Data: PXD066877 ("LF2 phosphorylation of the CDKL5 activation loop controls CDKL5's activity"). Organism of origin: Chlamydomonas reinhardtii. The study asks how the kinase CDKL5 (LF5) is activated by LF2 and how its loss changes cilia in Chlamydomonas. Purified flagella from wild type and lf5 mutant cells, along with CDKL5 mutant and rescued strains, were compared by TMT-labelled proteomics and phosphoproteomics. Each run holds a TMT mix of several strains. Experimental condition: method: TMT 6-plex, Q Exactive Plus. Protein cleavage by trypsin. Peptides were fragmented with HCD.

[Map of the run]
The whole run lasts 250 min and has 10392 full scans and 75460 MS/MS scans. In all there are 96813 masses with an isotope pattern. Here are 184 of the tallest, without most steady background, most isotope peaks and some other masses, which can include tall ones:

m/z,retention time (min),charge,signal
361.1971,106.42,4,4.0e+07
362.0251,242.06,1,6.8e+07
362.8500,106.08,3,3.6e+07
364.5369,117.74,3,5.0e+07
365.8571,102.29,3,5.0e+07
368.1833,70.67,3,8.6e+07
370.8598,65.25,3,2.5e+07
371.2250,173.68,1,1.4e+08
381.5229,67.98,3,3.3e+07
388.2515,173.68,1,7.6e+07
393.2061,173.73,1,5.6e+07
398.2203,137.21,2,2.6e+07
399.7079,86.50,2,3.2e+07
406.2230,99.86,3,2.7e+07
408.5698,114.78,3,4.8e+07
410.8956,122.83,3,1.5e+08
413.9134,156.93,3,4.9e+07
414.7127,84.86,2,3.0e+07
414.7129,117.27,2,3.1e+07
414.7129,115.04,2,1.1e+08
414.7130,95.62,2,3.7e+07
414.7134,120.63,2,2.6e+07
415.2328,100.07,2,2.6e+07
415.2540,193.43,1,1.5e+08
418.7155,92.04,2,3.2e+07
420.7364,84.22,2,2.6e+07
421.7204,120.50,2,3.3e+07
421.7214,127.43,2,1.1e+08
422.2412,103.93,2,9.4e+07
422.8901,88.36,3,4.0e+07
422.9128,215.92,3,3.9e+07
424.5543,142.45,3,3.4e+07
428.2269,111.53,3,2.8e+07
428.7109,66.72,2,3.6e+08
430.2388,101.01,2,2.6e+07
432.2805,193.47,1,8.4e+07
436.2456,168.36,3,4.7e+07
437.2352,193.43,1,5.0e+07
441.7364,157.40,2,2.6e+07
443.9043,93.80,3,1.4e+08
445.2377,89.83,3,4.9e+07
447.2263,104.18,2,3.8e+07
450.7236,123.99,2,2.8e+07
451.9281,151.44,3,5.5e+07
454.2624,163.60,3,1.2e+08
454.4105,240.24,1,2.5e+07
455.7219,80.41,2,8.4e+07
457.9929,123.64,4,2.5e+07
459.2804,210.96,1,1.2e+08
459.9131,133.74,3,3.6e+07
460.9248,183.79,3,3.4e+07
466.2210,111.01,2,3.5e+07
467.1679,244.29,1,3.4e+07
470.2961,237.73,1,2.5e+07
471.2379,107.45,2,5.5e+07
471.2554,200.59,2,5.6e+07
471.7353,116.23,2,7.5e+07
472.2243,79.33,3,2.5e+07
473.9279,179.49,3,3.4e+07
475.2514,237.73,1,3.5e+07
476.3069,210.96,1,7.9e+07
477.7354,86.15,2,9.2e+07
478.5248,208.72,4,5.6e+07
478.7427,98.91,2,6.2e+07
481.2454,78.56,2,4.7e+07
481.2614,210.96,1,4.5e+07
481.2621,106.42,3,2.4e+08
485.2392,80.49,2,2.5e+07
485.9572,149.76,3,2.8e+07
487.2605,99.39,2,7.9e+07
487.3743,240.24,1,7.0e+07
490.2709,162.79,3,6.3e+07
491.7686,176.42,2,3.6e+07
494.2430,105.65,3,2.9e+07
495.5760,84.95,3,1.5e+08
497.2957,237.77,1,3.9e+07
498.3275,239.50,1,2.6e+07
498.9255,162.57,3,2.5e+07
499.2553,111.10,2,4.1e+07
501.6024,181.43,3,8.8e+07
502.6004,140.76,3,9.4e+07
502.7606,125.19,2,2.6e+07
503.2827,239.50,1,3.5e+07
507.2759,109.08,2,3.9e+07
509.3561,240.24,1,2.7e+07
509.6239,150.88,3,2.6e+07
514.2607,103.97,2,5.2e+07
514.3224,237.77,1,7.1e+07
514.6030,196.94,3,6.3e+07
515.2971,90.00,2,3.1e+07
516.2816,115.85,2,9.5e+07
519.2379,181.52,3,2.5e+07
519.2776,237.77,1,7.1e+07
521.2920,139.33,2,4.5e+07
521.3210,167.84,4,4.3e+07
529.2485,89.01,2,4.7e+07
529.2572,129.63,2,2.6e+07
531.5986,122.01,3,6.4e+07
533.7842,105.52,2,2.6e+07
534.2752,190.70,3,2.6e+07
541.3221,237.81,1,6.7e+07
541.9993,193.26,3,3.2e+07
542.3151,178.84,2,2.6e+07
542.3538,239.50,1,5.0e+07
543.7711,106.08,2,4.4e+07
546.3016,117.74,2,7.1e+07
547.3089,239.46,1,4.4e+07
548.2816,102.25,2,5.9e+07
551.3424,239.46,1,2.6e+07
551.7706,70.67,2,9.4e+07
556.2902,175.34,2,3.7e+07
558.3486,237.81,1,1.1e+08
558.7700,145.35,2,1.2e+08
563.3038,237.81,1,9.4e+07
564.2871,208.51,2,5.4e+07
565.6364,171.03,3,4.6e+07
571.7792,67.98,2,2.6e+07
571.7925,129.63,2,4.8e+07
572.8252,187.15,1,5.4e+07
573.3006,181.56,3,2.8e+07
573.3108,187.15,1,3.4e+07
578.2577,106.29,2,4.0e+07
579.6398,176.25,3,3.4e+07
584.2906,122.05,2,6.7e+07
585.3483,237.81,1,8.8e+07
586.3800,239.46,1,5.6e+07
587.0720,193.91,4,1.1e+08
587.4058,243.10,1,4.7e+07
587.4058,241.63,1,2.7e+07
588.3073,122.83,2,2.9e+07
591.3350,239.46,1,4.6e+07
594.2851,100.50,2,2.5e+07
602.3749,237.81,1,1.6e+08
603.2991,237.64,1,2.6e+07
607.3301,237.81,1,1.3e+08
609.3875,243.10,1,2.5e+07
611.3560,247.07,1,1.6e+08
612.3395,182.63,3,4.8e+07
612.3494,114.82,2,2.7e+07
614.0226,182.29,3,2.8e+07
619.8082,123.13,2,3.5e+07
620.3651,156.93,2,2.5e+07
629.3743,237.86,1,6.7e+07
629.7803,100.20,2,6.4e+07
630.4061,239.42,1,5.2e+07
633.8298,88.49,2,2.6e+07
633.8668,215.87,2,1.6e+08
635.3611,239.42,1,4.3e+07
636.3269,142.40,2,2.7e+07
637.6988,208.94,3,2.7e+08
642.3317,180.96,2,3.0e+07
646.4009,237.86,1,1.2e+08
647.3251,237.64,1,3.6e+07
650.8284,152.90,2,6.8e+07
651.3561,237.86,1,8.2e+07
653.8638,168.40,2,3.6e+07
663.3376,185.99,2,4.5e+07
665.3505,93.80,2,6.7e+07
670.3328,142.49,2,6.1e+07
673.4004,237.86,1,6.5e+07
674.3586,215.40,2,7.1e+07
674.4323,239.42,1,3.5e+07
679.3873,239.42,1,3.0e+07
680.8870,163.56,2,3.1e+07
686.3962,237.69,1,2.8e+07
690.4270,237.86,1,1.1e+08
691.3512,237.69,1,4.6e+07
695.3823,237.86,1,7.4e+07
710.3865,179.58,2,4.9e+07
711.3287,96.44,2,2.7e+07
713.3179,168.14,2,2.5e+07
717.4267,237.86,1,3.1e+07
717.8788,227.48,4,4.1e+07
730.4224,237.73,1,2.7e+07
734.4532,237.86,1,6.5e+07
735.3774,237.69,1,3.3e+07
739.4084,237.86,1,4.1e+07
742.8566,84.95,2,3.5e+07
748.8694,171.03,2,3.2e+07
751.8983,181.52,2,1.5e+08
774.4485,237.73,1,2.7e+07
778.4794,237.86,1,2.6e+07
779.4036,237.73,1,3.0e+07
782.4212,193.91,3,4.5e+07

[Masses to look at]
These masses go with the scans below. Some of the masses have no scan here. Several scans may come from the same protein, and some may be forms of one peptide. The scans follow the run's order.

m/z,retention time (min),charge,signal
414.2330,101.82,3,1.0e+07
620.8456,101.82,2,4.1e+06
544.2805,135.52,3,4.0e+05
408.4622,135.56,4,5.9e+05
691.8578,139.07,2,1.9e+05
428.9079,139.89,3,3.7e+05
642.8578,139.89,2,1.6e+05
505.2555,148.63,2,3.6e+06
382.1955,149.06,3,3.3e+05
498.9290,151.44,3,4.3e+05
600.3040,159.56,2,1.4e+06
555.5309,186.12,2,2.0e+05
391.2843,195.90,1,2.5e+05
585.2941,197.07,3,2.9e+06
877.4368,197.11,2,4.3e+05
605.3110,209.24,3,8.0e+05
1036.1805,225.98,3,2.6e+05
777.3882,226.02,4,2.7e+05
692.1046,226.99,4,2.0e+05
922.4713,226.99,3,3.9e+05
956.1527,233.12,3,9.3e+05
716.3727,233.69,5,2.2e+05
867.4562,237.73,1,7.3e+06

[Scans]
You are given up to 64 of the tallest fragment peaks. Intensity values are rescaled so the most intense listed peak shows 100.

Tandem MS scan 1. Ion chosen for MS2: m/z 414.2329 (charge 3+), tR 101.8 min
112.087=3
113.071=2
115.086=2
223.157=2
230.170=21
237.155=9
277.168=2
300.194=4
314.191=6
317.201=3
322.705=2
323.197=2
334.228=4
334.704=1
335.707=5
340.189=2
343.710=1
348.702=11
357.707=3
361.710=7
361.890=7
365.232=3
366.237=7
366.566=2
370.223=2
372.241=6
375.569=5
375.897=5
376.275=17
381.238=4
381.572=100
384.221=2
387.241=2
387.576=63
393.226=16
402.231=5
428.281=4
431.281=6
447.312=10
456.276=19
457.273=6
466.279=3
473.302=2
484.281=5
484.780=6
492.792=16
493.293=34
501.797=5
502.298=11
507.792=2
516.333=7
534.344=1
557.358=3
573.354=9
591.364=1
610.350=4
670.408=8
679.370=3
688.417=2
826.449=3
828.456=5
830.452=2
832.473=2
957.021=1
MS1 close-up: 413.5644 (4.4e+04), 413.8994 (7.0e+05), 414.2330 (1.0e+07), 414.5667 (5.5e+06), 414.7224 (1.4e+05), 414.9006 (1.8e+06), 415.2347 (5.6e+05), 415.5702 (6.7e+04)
Hits:
* [TMT6plex]-SRPGS[Phospho]AK[TMT6plex] [99%]
Source protein: EF-hand domain-containing protein (CHLRE_09g399215v5, A0A2K3DEV8)
Peak annotations: imm. R-17 112.087; whole tag 230.170; b2^2 237.155; b3-17^2 277.168; b4^2 314.191; b1 317.201; y5-98^2 335.707; b5-98^2 348.702; y1 376.275; precursor-98^3 381.572; b6-98^2 384.221; y2 447.312; b2-17 456.276; b2 473.302; y3-98 516.333; y4-98 573.354; b4-17 610.350; y5-98 670.408

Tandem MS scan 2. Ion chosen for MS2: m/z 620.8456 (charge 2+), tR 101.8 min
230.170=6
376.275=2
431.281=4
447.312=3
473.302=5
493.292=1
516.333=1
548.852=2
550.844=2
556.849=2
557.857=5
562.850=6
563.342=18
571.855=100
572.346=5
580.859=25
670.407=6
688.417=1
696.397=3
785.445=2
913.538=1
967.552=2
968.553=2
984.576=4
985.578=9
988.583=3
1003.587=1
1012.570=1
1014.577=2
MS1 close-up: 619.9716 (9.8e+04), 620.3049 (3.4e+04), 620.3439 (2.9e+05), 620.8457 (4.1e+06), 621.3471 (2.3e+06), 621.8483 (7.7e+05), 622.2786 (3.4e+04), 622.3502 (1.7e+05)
The same neutral mass as scan 1, at another charge and at about the same time. The peaks in common include that scan's b2, y1 and y2.
Hits:
* [TMT6plex]-SRPGS[Phospho]AK[TMT6plex] [90%]
* [TMT6plex]-S[Phospho]RPGSAK[TMT6plex] [5%]
Positional isomers that this scan does not fully resolve.
Source protein: EF-hand domain-containing protein (CHLRE_09g399215v5, A0A2K3DEV8)
Peak annotations under the best match: whole tag 230.170; y1 376.275; y2 447.312; b2 473.302; y3-98 516.333; precursor-98^2 571.855; y5-98 670.407; b5-98 696.397

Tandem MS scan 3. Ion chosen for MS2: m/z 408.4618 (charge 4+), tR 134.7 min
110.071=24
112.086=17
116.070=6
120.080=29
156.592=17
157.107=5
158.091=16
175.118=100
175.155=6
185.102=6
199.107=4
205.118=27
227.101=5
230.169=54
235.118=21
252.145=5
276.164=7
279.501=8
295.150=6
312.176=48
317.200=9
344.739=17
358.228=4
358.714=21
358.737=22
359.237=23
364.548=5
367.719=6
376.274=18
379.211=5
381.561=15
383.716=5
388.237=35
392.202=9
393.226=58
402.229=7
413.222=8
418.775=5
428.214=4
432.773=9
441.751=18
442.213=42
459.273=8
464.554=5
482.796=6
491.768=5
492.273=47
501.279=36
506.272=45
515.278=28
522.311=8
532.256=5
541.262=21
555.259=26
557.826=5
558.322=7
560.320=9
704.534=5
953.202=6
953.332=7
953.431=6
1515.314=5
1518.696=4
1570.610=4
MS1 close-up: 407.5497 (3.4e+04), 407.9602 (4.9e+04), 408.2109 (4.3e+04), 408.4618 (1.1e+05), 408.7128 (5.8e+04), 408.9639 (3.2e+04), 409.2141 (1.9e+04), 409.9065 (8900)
Hits:
* [TMT6plex]-SAATRS[Phospho]PELPHR [99%]
Source protein: EF-hand domain-containing protein (CHLRE_09g399215v5, A0A2K3DEV8)
Peak annotations: imm. H 110.071; imm. R-17 112.086; y2^2 156.592; y1-18 157.107; y1-17 158.091; y1 175.118; PE-28 internal 199.107; y3^2 205.118; PE internal 227.101; whole tag 230.169; PH internal 235.118; y2-17 295.150; y2 312.176; b1 317.200; b5^2 358.714; b2 388.237; y3-17 392.202; b6-98^2 393.226; b7-98^2 441.751; b6^2 442.213; b3 459.273; b8-98^2 506.272; y4 522.311; b8^2 555.259; b4 560.320

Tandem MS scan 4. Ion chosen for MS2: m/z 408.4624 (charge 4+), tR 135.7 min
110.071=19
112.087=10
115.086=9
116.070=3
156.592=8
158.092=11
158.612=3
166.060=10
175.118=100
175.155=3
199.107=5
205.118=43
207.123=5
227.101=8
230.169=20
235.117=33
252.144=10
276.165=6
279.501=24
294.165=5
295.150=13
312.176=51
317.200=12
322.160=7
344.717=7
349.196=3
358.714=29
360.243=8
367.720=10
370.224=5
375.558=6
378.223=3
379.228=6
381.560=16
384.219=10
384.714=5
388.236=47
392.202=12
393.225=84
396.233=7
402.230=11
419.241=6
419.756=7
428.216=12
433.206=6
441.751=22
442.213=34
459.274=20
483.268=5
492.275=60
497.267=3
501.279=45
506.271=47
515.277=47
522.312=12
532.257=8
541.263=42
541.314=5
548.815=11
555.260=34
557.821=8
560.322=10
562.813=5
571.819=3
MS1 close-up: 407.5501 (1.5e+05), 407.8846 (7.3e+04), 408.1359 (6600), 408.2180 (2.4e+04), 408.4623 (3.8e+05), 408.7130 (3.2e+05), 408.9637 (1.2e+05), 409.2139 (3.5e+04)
Same precursor as scan 3. Recurring here: scan 3's b5^2, b6^2, b8^2, y1, y2, y2^2, y3^2 and y4.
Hits:
* [TMT6plex]-SAATRS[Phospho]PELPHR [99%]
Source protein: EF-hand domain-containing protein (CHLRE_09g399215v5, A0A2K3DEV8)
Peak annotations: imm. H 110.071; imm. R-17 112.087; y2^2 156.592; y1-17 158.092; y1 175.118; PE-28 internal 199.107; y3^2 205.118; PH-28 internal 207.123; PE internal 227.101; whole tag 230.169; PH internal 235.117; y2-18 294.165; y2-17 295.150; y2 312.176; b1 317.200; b5^2 358.714; a2 360.243; b2-18 370.224; b2 388.236; y3-17 392.202; b6-98^2 393.225; b6-18^2 433.206; b7-98^2 441.751; b6^2 442.213; b3 459.274; b8-98^2 506.271; y4 522.312; b8^2 555.260; b4 560.322; b9-98^2 562.813

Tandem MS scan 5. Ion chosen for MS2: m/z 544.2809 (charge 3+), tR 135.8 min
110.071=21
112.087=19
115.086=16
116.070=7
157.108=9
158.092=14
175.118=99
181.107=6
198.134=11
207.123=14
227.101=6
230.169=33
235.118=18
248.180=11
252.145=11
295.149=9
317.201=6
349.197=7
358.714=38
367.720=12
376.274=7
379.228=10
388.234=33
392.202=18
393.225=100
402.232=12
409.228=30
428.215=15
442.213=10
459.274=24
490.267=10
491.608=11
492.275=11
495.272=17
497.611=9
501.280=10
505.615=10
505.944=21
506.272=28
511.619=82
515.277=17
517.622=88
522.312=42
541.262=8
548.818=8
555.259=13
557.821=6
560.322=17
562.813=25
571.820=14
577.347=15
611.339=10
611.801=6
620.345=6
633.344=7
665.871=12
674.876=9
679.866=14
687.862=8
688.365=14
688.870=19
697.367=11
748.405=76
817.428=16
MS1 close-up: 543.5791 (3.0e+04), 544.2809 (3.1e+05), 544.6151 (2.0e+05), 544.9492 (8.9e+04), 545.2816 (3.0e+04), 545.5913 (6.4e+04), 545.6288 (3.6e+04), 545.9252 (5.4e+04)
The same neutral mass as scan 4, in a different charge state and at about the same time. The peaks in common include that scan's b2, b3, b4, b5^2, b6^2, b8^2, y1 and y4.
Hits:
* [TMT6plex]-SAATRS[Phospho]PELPHR [99%]
Source protein: EF-hand domain-containing protein (CHLRE_09g399215v5, A0A2K3DEV8)
Peak annotations: imm. H 110.071; imm. R-17 112.087; y1-18 157.108; y1-17 158.092; y1 175.118; PH-28 internal 207.123; PE internal 227.101; whole tag 230.169; PH internal 235.118; y2-17 295.149; b1 317.201; b5^2 358.714; b2 388.234; y3-17 392.202; b6-98^2 393.225; y3 409.228; b6^2 442.213; b3 459.274; b8-98^2 506.272; precursor-98^3 511.619; y4 522.312; b8^2 555.259; b4 560.322; b9-98^2 562.813; b10-98^2 611.339; b9^2 611.801; y5-18 633.344; b11-98^2 679.866; y6 748.405; y7-98 817.428

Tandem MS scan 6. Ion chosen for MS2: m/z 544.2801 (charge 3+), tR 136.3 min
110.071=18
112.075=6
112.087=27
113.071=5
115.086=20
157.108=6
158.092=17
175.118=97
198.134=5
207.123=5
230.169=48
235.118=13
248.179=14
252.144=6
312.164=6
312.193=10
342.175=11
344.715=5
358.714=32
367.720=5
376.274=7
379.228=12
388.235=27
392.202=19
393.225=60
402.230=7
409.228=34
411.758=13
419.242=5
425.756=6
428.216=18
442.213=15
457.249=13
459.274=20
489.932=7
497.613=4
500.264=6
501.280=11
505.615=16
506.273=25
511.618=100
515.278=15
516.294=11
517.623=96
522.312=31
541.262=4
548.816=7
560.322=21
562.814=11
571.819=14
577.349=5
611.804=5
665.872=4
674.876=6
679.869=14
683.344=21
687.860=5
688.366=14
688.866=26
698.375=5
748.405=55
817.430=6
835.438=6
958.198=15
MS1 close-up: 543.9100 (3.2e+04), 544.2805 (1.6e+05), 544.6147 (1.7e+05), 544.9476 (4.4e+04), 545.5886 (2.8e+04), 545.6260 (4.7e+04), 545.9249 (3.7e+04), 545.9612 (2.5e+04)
The same neutral mass as scan 3, in a different charge state, but 2 min later. The peaks in common include scan 3's b2, b3, b4, b5^2, b6^2, y1 and y4.
Hits:
* [TMT6plex]-SAATRS[Phospho]PELPHR [99%]
Source protein: EF-hand domain-containing protein (CHLRE_09g399215v5, A0A2K3DEV8)
Peak annotations: imm. H 110.071; imm. R-17 112.087; y1-18 157.108; y1-17 158.092; y1 175.118; PH-28 internal 207.123; whole tag 230.169; PH internal 235.118; b5^2 358.714; b2 388.235; y3-17 392.202; b6-98^2 393.225; y3 409.228; b6^2 442.213; b3 459.274; b8-98^2 506.273; precursor-98^3 511.618; y4 522.312; b4 560.322; b9-98^2 562.814; b9^2 611.804; b11-98^2 679.869; y6 748.405; y7-98 817.430

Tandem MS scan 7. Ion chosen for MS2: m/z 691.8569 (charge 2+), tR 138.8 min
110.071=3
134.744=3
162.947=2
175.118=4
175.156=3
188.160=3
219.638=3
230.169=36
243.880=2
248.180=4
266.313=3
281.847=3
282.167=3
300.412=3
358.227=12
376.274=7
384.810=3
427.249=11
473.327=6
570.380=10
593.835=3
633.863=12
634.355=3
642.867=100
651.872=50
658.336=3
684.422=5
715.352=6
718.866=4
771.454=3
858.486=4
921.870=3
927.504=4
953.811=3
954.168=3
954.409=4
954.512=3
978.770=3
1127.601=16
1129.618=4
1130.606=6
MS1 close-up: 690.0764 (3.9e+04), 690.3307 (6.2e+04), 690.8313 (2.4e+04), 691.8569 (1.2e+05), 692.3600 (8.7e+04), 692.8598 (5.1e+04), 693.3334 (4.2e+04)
Hits:
* [TMT6plex]-QS[Phospho]SSGGPPK[TMT6plex] [98%]
Source protein: Uncharacterized protein (CHLRE_03g187976v5, A0A2K3DY60)
Peak annotations: whole tag 230.169; b1 358.227; y1 376.274; b2-98 427.249; y2 473.327; y3 570.380; precursor-98^2 642.867; b5-98 658.336; y5 684.422; b6-98 715.352; y6 771.454; y7 858.486; y8-98 927.504

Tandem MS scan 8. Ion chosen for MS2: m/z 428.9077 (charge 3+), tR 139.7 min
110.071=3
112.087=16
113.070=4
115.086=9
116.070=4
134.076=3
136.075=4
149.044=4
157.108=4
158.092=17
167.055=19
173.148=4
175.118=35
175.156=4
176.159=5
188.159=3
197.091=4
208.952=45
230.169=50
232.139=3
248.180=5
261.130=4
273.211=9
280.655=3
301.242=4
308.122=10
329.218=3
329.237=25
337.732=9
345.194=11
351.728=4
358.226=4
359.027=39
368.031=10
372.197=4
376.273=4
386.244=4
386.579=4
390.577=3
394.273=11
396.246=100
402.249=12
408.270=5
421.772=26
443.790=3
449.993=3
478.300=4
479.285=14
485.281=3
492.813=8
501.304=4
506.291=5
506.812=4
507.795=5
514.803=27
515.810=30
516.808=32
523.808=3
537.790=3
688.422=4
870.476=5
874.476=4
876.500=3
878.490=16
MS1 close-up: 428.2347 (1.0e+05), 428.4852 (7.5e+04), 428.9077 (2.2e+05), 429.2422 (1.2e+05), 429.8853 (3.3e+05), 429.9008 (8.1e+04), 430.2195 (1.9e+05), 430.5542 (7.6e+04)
Hits:
* [TMT6plex]-DK[TMT6plex]LAS[Phospho]GR [90%]
Source protein: Uncharacterized protein (CHLRE_03g187976v5, A0A2K3DY60)
Peak annotations: imm. R-17 112.087; y1-18 157.108; y1-17 158.092; y1 175.118; whole tag 230.169; y2 232.139; b1 345.194; b2^2 351.728; y4-98 372.197; precursor-98^3 396.246; b3^2 408.270; y6-98^2 421.772; b4^2 443.790; b5-98^2 478.300; y5-98 485.281; b6-98^2 506.812

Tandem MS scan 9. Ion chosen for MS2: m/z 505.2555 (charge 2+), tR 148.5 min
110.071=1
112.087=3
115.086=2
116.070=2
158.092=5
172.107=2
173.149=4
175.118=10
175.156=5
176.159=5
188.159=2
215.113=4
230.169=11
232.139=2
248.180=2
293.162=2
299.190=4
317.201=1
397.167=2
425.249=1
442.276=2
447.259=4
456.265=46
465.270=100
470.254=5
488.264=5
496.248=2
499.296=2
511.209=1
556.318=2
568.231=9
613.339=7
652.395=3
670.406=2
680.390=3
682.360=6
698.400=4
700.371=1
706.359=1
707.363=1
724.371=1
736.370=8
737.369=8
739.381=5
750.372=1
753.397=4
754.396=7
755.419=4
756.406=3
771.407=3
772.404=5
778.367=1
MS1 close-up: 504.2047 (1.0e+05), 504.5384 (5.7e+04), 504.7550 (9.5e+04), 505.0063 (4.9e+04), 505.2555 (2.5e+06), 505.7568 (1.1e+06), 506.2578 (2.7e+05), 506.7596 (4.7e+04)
Hits:
* [TMT6plex]-S[Phospho]GGGPLGR [99%]
Source protein: Uncharacterized protein (CHLRE_10g424000v5, A0A2K3D9D7)
Peak annotations: imm. R-17 112.087; y1-17 158.092; y1 175.118; y2-17 215.113; whole tag 230.169; y2 232.139; b1 397.167; y4-17 425.249; y4 442.276; precursor-98^2 456.265; b4-98 470.254; precursor-18^2 496.248; y5 499.296; b3 511.209; y6 556.318; b4 568.231; y7 613.339; b6-98 680.390; a6 750.372; b6 778.367

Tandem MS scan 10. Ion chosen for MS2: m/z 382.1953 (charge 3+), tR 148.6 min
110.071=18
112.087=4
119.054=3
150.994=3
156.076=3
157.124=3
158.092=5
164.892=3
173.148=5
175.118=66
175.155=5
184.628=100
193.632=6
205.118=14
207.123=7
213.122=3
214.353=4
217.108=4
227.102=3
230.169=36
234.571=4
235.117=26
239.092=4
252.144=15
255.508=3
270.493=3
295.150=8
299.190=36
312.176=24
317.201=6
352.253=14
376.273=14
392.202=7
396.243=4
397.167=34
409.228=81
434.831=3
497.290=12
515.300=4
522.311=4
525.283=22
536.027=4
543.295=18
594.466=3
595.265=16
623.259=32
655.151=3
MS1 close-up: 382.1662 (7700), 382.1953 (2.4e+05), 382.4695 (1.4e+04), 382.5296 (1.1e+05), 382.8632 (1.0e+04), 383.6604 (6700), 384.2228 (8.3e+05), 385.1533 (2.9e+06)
Compared with scan 3, this peptide measures about 486.25 Da lighter. The peaks in common include scan 3's y1, y2, y3^2 and y4.
Hits:
* [TMT6plex]-S[Phospho]PELPHR [99%]
Source protein: EF-hand domain-containing protein (CHLRE_09g399215v5, A0A2K3DEV8)
Peak annotations: imm. H 110.071; imm. R-17 112.087; y1-17 158.092; y1 175.118; y3^2 205.118; PH-28 internal 207.123; PE internal 227.102; whole tag 230.169; PH internal 235.117; y2-17 295.150; y2 312.176; y3-17 392.202; b2-98 396.243; b1 397.167; y3 409.228; y4 522.311; b3-98 525.283; a3 595.265; b3 623.259

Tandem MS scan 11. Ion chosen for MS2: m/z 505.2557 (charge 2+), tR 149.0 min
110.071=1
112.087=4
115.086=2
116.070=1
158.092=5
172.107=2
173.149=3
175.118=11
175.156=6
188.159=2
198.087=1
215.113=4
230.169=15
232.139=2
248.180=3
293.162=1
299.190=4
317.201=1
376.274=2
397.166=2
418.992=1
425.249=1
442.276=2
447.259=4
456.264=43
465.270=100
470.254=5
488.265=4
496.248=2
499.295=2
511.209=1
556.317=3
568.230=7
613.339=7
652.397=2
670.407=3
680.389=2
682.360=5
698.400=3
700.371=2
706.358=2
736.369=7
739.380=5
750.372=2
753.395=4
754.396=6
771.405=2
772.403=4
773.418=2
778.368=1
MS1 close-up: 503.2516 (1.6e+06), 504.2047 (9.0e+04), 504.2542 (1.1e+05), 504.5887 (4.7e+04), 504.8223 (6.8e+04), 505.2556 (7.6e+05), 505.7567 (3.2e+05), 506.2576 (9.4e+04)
The same precursor as scan 9. Shared peaks include that scan's b4, b6, y1, y2, y4, y5, y6 and y7.
Hits:
* [TMT6plex]-S[Phospho]GGGPLGR [99%]
Source protein: Uncharacterized protein (CHLRE_10g424000v5, A0A2K3D9D7)
Peak annotations: imm. R-17 112.087; y1-17 158.092; y1 175.118; y2-17 215.113; whole tag 230.169; y2 232.139; b1 397.166; y4-17 425.249; y4 442.276; precursor-98^2 456.264; b4-98 470.254; precursor-18^2 496.248; y5 499.295; b3 511.209; y6 556.317; b4 568.230; y7 613.339; b6-98 680.389; a6 750.372; b6 778.368

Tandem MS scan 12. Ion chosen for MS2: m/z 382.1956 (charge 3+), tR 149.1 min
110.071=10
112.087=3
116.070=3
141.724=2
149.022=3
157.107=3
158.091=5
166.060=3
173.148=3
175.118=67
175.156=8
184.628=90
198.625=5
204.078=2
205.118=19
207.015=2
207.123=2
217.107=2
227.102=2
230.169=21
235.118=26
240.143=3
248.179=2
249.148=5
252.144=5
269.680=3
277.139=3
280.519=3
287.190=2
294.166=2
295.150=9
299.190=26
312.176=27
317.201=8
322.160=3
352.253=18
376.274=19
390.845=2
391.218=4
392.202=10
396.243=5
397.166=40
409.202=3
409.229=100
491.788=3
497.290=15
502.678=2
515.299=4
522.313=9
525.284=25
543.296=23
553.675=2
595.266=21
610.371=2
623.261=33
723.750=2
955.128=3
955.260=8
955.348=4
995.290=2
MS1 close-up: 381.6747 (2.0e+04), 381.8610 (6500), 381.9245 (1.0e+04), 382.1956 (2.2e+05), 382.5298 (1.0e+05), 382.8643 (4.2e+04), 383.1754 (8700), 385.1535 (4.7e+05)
The same precursor as scan 10. The peaks in common include scan 10's b1, b3, y1, y2, y3, y3^2 and y4.
Hits:
* [TMT6plex]-S[Phospho]PELPHR [99%]
Source protein: EF-hand domain-containing protein (CHLRE_09g399215v5, A0A2K3DEV8)
Peak annotations: imm. H 110.071; imm. R-17 112.087; y1-18 157.107; y1-17 158.091; y1 175.118; y3^2 205.118; PH-28 internal 207.123; PE internal 227.102; whole tag 230.169; PH internal 235.118; y2-18 294.166; y2-17 295.150; y2 312.176; y3-18 391.218; y3-17 392.202; b2-98 396.243; b1 397.166; y3 409.229; y4 522.313; b3-98 525.284; a3 595.266; b3 623.261

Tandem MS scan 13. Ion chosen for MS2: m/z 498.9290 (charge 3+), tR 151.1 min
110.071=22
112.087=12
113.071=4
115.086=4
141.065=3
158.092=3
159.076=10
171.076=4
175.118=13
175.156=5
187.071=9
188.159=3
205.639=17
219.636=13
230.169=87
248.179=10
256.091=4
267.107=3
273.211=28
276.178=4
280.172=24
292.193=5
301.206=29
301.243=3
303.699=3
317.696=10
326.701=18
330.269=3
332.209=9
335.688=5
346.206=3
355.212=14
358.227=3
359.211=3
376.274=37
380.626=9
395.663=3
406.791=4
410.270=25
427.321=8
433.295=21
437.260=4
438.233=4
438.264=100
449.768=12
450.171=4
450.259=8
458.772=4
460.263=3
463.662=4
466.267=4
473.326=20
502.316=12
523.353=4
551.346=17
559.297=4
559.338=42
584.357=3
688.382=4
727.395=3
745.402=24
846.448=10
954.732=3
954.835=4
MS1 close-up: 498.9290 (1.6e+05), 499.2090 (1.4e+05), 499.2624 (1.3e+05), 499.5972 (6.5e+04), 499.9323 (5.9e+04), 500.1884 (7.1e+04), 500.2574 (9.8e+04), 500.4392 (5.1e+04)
Hits:
* [TMT6plex]-AHLTGEGS[Phospho]GK[TMT6plex] [99%]
Source protein: Uncharacterized protein (CHLRE_03g172200v5, A0A2K3DX62)
Peak annotations: imm. H 110.071; TG-18 internal 141.065; TG internal 159.076; GE internal 187.071; b2^2 219.636; whole tag 230.169; a1 273.211; b3^2 276.178; y4-98^2 280.172; b1 301.206; b4-18^2 317.696; b4^2 326.701; b5-18^2 346.206; b5^2 355.212; y1 376.274; a2 410.270; y2 433.295; b2 438.264; precursor-98^3 466.267; y3-98 502.316; a3 523.353; b3 551.346; y4-98 559.338; y5-98 688.382; y6-98 745.402; y7-98 846.448

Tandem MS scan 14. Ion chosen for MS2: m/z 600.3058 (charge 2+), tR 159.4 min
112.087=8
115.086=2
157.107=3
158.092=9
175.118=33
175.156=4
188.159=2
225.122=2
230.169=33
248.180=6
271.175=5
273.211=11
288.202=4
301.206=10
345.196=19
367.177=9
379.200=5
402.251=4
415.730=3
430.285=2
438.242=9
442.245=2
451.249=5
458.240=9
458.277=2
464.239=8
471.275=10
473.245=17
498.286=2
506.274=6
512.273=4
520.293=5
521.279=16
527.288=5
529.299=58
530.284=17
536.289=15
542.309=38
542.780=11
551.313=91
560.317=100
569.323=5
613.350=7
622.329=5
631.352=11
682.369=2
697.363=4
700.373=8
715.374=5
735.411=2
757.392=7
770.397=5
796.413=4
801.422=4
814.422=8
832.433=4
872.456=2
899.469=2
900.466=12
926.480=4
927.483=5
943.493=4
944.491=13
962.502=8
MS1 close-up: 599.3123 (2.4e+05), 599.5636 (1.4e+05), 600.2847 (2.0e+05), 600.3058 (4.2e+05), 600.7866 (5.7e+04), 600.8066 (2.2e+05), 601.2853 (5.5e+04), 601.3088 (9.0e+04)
Hits:
* [TMT6plex]-ATS[Phospho]AASNLR [90%]
* [TMT6plex]-AT[Phospho]SAASNLR [5%]
Positional isomers that this scan does not fully resolve.
Source protein: EF-hand domain-containing protein (CHLRE_09g399215v5, A0A2K3DEV8)
Peak annotations under the best match: imm. R-17 112.087; y1-18 157.107; y1-17 158.092; y1 175.118; whole tag 230.169; y2-17 271.175; a1 273.211; y2 288.202; b1 301.206; b2 402.251; b3-98 471.275; b4-98 542.309; precursor-98^2 551.313; y5 560.317; b5-98 613.350; y6 631.352; b6-98 700.373; y8-98 801.422; b7-98 814.422

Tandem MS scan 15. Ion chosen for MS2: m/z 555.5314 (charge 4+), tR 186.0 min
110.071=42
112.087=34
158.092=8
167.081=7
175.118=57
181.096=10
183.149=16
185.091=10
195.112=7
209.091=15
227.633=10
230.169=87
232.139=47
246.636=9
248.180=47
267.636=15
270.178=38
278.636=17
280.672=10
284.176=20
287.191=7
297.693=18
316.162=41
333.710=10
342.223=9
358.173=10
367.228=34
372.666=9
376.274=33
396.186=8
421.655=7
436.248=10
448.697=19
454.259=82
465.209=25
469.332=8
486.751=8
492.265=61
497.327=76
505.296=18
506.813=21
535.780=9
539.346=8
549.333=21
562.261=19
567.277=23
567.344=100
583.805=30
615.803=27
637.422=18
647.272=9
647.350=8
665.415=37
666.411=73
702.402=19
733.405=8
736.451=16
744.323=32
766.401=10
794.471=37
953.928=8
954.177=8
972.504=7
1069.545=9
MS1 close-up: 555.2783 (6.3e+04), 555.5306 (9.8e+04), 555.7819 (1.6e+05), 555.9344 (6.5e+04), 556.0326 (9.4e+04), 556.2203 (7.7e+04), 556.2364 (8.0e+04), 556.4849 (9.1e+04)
Hits:
* [TMT6plex]-HSLVQPPPSGGS[Phospho]PLPM[Oxidation]HR [70%]
* [TMT6plex]-HSLVQPPPS[Phospho]GGSPLPM[Oxidation]HR [30%]
Positional isomers that this scan does not fully resolve.
Source protein: EF-hand domain-containing protein (CHLRE_09g399215v5, A0A2K3DEV8)
Peak annotations under the best match: imm. H 110.071; imm. R-17 112.087; y1-17 158.092; y1 175.118; b2^2 227.633; whole tag 230.169; y4-64^2 246.636; y4^2 278.636; b3^2 284.176; b4^2 333.710; b1 367.228; PPSGG internal 396.186; b2-18 436.248; b2 454.259; y4-64 492.265; a3 539.346; b3-18 549.333; y11-98^2 567.277; b3 567.344; y12-98^2 615.803; b4 666.411; y6-64 702.402; y6 766.401; b5 794.471

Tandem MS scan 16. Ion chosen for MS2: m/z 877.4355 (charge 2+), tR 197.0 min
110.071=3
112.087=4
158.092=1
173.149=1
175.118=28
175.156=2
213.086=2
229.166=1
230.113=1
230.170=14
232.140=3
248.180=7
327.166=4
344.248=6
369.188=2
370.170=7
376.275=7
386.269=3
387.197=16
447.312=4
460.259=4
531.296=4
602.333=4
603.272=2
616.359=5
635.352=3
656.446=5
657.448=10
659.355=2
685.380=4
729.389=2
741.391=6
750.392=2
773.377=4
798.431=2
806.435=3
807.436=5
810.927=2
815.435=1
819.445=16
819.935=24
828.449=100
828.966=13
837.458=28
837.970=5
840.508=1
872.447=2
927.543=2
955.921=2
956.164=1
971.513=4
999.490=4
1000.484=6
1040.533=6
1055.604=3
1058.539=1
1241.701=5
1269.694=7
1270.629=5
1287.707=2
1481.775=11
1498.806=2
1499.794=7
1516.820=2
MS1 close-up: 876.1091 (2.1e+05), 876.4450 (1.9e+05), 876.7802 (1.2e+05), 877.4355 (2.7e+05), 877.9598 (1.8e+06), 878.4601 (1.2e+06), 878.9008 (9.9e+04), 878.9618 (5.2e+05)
Hits:
* [TMT6plex]-RTES[Phospho]VVGLSEPDR [98%]
Source protein: EF-hand domain-containing protein (CHLRE_09g399215v5, A0A2K3DEV8)
Peak annotations: imm. R-17 112.087; y1-17 158.092; y1 175.118; PD internal 213.086; whole tag 230.170; y3-18 369.188; y3-17 370.170; b1 386.269; y3 387.197; y5 603.272; b3 616.359; b10-98^2 635.352; b4-98 685.380; b12-98^2 741.391; y7 773.377; precursor-98^2 828.449; y8 872.447; y9 971.513; y10-98 1040.533; b10-98 1269.694; y12-98 1270.629; b12-98 1481.775

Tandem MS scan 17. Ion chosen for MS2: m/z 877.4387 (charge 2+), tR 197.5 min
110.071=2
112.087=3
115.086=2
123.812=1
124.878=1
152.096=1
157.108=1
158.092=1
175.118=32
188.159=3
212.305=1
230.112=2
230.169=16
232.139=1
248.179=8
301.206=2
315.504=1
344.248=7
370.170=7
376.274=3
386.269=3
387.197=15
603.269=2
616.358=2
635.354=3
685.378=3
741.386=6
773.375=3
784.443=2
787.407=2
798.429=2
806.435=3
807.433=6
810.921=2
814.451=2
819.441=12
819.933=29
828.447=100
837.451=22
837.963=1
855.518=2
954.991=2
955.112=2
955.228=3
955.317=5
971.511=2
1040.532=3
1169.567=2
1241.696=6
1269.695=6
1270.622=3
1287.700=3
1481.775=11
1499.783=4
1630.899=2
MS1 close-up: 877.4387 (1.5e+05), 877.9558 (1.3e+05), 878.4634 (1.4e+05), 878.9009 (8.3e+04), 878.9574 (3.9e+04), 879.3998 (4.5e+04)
Same precursor as scan 16. Recurring here: that scan's b1, b3, y1, y3, y5, y7 and y9.
Hits:
* [TMT6plex]-RTES[Phospho]VVGLSEPDR [99%]
Source protein: EF-hand domain-containing protein (CHLRE_09g399215v5, A0A2K3DEV8)
Peak annotations: imm. R-17 112.087; y1-18 157.108; y1-17 158.092; y1 175.118; whole tag 230.169; y3-17 370.170; b1 386.269; y3 387.197; y5 603.269; b3 616.358; b10-98^2 635.354; b4-98 685.378; b12-98^2 741.386; y7 773.375; b5-98 784.443; precursor-98^2 828.447; y9 971.511; y10-98 1040.532; y11-98 1169.567; b10-98 1269.695; y12-98 1270.622; b12-98 1481.775

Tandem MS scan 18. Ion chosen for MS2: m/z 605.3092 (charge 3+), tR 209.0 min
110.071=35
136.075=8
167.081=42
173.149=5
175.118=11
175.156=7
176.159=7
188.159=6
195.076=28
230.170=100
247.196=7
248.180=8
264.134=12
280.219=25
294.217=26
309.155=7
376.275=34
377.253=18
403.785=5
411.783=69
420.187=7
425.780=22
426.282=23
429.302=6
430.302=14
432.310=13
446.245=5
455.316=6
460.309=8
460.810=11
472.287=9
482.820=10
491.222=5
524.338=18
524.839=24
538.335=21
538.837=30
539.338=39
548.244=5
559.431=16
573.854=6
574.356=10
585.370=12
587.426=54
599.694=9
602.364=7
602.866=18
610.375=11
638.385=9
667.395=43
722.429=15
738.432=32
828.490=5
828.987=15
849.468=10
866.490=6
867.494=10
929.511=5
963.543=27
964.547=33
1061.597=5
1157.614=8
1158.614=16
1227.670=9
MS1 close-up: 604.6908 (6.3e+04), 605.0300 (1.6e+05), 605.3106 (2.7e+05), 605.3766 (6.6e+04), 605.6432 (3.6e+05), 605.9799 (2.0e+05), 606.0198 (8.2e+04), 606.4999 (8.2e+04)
Hits:
* [TMT6plex]-TS[Phospho]LDASAHHLSPLR [35%]
* [TMT6plex]-T[Phospho]SLDASAHHLSPLR [30%]
* [TMT6plex]-TSLDAS[Phospho]AHHLSPLR [25%]
Positional isomers that this scan does not fully resolve.
Source protein: EF-hand domain-containing protein (CHLRE_09g399215v5, A0A2K3DEV8)
Peak annotations under the best match: imm. H 110.071; y1 175.118; whole tag 230.170; y4 472.287; y5 585.370; y6 722.429

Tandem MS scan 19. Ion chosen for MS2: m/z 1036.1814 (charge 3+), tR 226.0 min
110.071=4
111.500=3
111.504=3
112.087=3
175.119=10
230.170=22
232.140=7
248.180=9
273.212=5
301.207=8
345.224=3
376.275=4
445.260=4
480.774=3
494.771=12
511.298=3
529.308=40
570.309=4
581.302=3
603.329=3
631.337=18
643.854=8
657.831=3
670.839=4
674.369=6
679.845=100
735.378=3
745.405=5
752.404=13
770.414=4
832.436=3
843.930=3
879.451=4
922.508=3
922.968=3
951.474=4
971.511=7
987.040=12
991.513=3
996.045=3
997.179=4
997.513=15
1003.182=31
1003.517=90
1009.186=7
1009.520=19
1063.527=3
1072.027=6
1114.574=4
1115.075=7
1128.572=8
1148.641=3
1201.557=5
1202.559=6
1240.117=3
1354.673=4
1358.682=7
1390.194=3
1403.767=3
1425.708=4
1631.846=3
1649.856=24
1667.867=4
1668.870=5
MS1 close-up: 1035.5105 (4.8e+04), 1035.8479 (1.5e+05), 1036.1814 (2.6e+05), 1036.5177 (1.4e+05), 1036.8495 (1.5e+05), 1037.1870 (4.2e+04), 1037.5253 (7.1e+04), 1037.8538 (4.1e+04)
Hits:
* [TMT6plex]-AGSSAAASRPGTN[Deamidated]GS[Phospho]LAASGPSGLPGSPSLGR picked at isotope +1 [90%]
Source protein: EF-hand domain-containing protein (CHLRE_09g399215v5, A0A2K3DEV8)
Peak annotations: imm. R-17 112.087; y1 175.119; whole tag 230.170; y2 232.140; a1 273.212; b1 301.207; y3 345.224; b3 445.260; b9^2 494.771; y5-18 511.298; y5 529.308; b5 603.329; b13-18^2 670.839; b6 674.369; b13^2 679.845; b7 745.405; y8-18 752.404; y8 770.414; b8 832.436; y10-18 922.508; b9-17 971.511; precursor-98^3 1003.182; precursor-98^3+i 1003.517; b27-98^2 1240.117; b13 1358.682; y19-98 1649.856

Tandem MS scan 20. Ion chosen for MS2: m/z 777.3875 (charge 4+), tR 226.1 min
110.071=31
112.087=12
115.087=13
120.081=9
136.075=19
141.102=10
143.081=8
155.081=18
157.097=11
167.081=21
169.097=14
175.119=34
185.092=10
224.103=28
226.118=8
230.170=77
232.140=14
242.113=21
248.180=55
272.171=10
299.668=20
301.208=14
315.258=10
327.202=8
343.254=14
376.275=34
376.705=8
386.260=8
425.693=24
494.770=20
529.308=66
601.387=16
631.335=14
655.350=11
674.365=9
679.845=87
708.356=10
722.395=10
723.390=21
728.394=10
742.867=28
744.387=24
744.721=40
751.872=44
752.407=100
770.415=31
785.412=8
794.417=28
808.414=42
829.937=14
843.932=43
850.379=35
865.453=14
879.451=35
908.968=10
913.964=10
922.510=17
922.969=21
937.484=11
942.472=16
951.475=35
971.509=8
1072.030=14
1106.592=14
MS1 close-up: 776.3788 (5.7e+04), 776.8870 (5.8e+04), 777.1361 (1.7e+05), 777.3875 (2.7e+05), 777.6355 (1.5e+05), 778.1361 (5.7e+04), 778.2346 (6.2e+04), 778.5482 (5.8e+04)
Hits:
* [TMT6plex]-AGSSAAASRPGTN[Deamidated]GSLAASGPSGLPGS[Phospho]PSLGR picked at isotope +1 [90%]
Source protein: EF-hand domain-containing protein (CHLRE_09g399215v5, A0A2K3DEV8)
Peak annotations: imm. R-17 112.087; AA-28 internal 115.087; AA internal 143.081; PG internal 155.081; PS-28 internal 157.097; PS-18 internal 167.081; y1 175.119; PS internal 185.092; SGP-18 internal 224.103; whole tag 230.170; y2 232.140; SGP internal 242.113; y6-98^2 299.668; b1 301.208; y8-98^2 376.705; y8^2 425.693; b9^2 494.770; y5 529.308; y7-98 655.350; b6 674.365; b13^2 679.845; b14^2 708.356; b15-18^2 742.867; b15^2 751.872; y8-98 752.407; b16^2 808.414; b17^2 843.932; y8 850.379; b18^2 879.451; b19-18^2 913.964; y10-98 922.510; b19^2 922.969; b20-18^2 942.472; b20^2 951.475; b9-17 971.509; b23^2 1072.030; y12-98 1106.592

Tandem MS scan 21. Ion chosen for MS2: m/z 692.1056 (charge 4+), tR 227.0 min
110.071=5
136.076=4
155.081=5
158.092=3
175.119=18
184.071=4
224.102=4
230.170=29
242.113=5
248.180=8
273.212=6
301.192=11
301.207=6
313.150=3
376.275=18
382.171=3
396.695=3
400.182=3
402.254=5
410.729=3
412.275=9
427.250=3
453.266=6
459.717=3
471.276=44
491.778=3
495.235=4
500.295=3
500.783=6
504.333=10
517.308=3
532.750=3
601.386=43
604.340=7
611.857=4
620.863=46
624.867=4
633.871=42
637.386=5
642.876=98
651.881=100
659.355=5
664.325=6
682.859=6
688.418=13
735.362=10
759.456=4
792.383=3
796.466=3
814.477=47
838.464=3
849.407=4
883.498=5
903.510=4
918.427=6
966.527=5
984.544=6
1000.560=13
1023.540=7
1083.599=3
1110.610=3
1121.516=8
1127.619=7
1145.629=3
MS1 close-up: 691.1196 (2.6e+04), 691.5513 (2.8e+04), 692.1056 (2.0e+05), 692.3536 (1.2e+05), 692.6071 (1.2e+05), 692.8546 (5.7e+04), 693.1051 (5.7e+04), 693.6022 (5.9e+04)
Hits:
* [TMT6plex]-IS[Phospho]PGAGGSAGGVGSGGLSSPGSASPQK[TMT6plex] [99%]
Source protein: EF-hand domain-containing protein (CHLRE_09g399215v5, A0A2K3DEV8)
Peak annotations: SPG-18 internal 224.102; whole tag 230.170; SPG internal 242.113; SPQ internal 313.150; y1 376.275; PGSAS internal 400.182; b2-98 412.275; y8-18^2 491.778; y8^2 500.783; y2 504.333; y3 601.386; b5-98 637.386; b4 664.325; y4 688.418; b5 735.362; y5 759.456; b6 792.383; b8-98 838.464; b7 849.407; y7 903.510; b8-18 918.427; b10-98 966.527; y8 1000.560; b11-98 1023.540; b11 1121.516

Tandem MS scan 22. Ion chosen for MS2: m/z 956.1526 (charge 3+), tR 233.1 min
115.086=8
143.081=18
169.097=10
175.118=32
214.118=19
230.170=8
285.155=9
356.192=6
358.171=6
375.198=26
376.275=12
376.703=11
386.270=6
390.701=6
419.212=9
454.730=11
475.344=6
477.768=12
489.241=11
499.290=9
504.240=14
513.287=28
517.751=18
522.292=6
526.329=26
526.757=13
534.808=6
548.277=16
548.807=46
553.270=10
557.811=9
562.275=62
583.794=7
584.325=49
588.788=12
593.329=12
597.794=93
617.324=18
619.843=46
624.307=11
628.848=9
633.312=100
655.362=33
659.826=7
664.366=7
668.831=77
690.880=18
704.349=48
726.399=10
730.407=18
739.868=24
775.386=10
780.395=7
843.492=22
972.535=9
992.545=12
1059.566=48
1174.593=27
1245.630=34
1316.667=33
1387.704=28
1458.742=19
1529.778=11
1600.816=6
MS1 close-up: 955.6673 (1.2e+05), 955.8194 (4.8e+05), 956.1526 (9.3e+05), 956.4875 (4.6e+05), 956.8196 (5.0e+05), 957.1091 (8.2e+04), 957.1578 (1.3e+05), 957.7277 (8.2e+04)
Hits:
* [TMT6plex]-RAS[Phospho]GVGASGAAAAAAAAADSELLLEAER picked at isotope +1 [99%]
Source protein: Uncharacterized protein (CHLRE_10g424000v5, A0A2K3D9D7)
Peak annotations: AA-28 internal 115.086; AA internal 143.081; y1 175.118; GVG internal 214.118; whole tag 230.170; GVGA internal 285.155; y3-17 358.171; y3 375.198; b1 386.270; b5^2 390.701; b6^2 419.212; b7^2 454.730; b9-98^2 477.768; b8-18^2 489.241; y4 504.240; b10-98^2 513.287; b9-18^2 517.751; b3-98 526.329; b9^2 526.757; b11-98^2 548.807; b10-18^2 553.270; b10^2 562.275; b12-98^2 584.325; b11-18^2 588.788; b11^2 597.794; y5 617.324; b13-98^2 619.843; b3 624.307; b12^2 633.312; b14-98^2 655.362; b13-18^2 659.826; b13^2 668.831; b15-98^2 690.880; b14^2 704.349; b16-98^2 726.399; y6 730.407; b15^2 739.868; b16^2 775.386; b5 780.395; y7 843.492; y8 972.535; y9 1059.566; y10 1174.593; y11 1245.630; y12 1316.667; y13 1387.704; y14 1458.742; y15 1529.778; y16 1600.816

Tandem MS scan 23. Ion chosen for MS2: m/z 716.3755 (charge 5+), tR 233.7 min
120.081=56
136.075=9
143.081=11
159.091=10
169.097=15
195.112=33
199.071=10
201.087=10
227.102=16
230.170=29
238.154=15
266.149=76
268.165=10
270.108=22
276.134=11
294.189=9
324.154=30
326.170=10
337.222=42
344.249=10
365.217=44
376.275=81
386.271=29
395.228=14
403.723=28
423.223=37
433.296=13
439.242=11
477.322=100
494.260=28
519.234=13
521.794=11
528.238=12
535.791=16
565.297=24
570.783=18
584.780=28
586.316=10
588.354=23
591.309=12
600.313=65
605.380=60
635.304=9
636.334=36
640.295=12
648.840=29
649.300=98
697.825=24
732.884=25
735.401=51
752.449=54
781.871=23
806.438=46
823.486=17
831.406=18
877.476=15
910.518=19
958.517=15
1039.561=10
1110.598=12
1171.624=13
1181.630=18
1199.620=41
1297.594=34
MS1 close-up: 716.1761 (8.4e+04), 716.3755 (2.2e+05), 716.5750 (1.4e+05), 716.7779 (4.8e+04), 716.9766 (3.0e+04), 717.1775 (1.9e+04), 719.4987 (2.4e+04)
Hits:
* [TMT6plex]-RPSSSSS[Phospho]GLEPPAVPPEVAAAVAAESAFQTK[TMT6plex] picked at isotope +1 [30%]
* [TMT6plex]-RPSSSS[Phospho]SGLEPPAVPPEVAAAVAAESAFQTK[TMT6plex] picked at isotope +1 [25%]
* [TMT6plex]-RPSSS[Phospho]SSGLEPPAVPPEVAAAVAAESAFQTK[TMT6plex] picked at isotope +1 [15%]
* [TMT6plex]-RPSS[Phospho]SSSGLEPPAVPPEVAAAVAAESAFQTK[TMT6plex] picked at isotope +1 [15%]
* another sequence or form [15%]
Positional isomers that this scan does not fully resolve.
Source protein: Uncharacterized protein (CHLRE_03g187976v5, A0A2K3DY60)
Peak annotations under the best match: imm. F 120.081; AA internal 143.081; PA internal 169.097; PP internal 195.112; AE internal 201.087; EP internal 227.102; whole tag 230.170; PPA internal 266.149; PAV internal 268.165; FQ internal 276.134; y3-18^2 294.189; EPP internal 324.154; PEV internal 326.170; PPAV internal 365.217; y1 376.275; b1 386.271; VPPE internal 423.223; y2 477.322; PPEVA internal 494.260; b8-18^2 519.234; b8^2 528.238; b9-98^2 535.791; PPEVAA internal 565.297; b9^2 584.780; y3-17 588.354; PAVPPE internal 591.309; b10-98^2 600.313; y3 605.380; b10-18^2 640.295; b11-98^2 648.840; b10^2 649.300; b11^2 697.825; b13-98^2 732.884; y4 752.449; b13^2 781.871; y5 823.486; b14^2 831.406; y6 910.518; y17^2 958.517; y7 1039.561; y8 1110.598; y9 1181.630; b10-98 1199.620; b10 1297.594

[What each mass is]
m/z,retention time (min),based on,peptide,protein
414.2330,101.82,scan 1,[TMT6plex]-SRPGS[Phospho]AK[TMT6plex],EF-hand domain-containing protein (A0A2K3DEV8)
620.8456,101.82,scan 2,[TMT6plex]-SRPGS[Phospho]AK[TMT6plex] (site uncertain),EF-hand domain-containing protein (A0A2K3DEV8)
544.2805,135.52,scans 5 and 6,[TMT6plex]-SAATRS[Phospho]PELPHR,EF-hand domain-containing protein (A0A2K3DEV8)
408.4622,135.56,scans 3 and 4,[TMT6plex]-SAATRS[Phospho]PELPHR,EF-hand domain-containing protein (A0A2K3DEV8)
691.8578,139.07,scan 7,[TMT6plex]-QS[Phospho]SSGGPPK[TMT6plex],Uncharacterized protein (A0A2K3DY60)
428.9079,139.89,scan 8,[TMT6plex]-DK[TMT6plex]LAS[Phospho]GR,Uncharacterized protein (A0A2K3DY60)
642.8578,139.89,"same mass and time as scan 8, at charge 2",[TMT6plex]-DK[TMT6plex]LAS[Phospho]GR,Uncharacterized protein (A0A2K3DY60)
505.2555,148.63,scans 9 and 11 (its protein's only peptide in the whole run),[TMT6plex]-S[Phospho]GGGPLGR,Uncharacterized protein (A0A2K3D9D7) (rests on one peptide)
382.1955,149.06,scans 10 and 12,[TMT6plex]-S[Phospho]PELPHR,EF-hand domain-containing protein (A0A2K3DEV8)
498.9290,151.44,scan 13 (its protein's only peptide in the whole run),[TMT6plex]-AHLTGEGS[Phospho]GK[TMT6plex],Uncharacterized protein (A0A2K3DX62) (rests on one peptide)
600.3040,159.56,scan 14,[TMT6plex]-ATS[Phospho]AASNLR (site uncertain),EF-hand domain-containing protein (A0A2K3DEV8)
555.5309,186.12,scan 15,[TMT6plex]-HSLVQPPPSGGS[Phospho]PLPM[Oxidation]HR (site uncertain),EF-hand domain-containing protein (A0A2K3DEV8)
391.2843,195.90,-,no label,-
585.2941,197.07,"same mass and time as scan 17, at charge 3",[TMT6plex]-RTES[Phospho]VVGLSEPDR,EF-hand domain-containing protein (A0A2K3DEV8)
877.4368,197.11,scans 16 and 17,[TMT6plex]-RTES[Phospho]VVGLSEPDR,EF-hand domain-containing protein (A0A2K3DEV8)
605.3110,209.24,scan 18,[TMT6plex]-TS[Phospho]LDASAHHLSPLR (site uncertain),EF-hand domain-containing protein (A0A2K3DEV8)
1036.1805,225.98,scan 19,[TMT6plex]-AGSSAAASRPGTN[Deamidated]GS[Phospho]LAASGPSGLPGSPSLGR picked at isotope +1,EF-hand domain-containing protein (A0A2K3DEV8)
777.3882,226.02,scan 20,[TMT6plex]-AGSSAAASRPGTN[Deamidated]GSLAASGPSGLPGS[Phospho]PSLGR picked at isotope +1,EF-hand domain-containing protein (A0A2K3DEV8)
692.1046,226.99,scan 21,[TMT6plex]-IS[Phospho]PGAGGSAGGVGSGGLSSPGSASPQK[TMT6plex],EF-hand domain-containing protein (A0A2K3DEV8)
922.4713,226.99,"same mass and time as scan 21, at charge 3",[TMT6plex]-IS[Phospho]PGAGGSAGGVGSGGLSSPGSASPQK[TMT6plex],EF-hand domain-containing protein (A0A2K3DEV8)
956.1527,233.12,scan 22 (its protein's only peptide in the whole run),[TMT6plex]-RAS[Phospho]GVGASGAAAAAAAAADSELLLEAER picked at isotope +1,Uncharacterized protein (A0A2K3D9D7) (rests on one peptide)
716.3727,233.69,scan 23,[TMT6plex]-RPSSSSS[Phospho]GLEPPAVPPEVAAAVAAESAFQTK[TMT6plex] picked at isotope +1 (site uncertain),Uncharacterized protein (A0A2K3DY60)
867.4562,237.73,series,"likely a PEG-type polymer or detergent, in a series with steps of C2H4O",-

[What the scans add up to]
- Scans 1, 2, 3, 4, 5, 6, 10, 12, 14, 15, 16, 17, 18, 19, 20 and 21: 9 peptides of EF-hand domain-containing protein (CHLRE_09g399215v5, A0A2K3DEV8). These scans cover residues 204-217, 946-967, 1093-1099, 1126-1157, 1202-1213, 1242-1259 and 1270-1296 of its 1356 residues.
- Scans 7, 8 and 23: 3 peptides of Uncharacterized protein (CHLRE_03g187976v5, A0A2K3DY60). These scans cover residues 35-43, 90-120 and 186-192 of its 336 residues.
- Scans 9, 11 and 22: 2 peptides of Uncharacterized protein (CHLRE_10g424000v5, A0A2K3D9D7). These scans cover residues 365-392 and 698-705 of its 858 residues.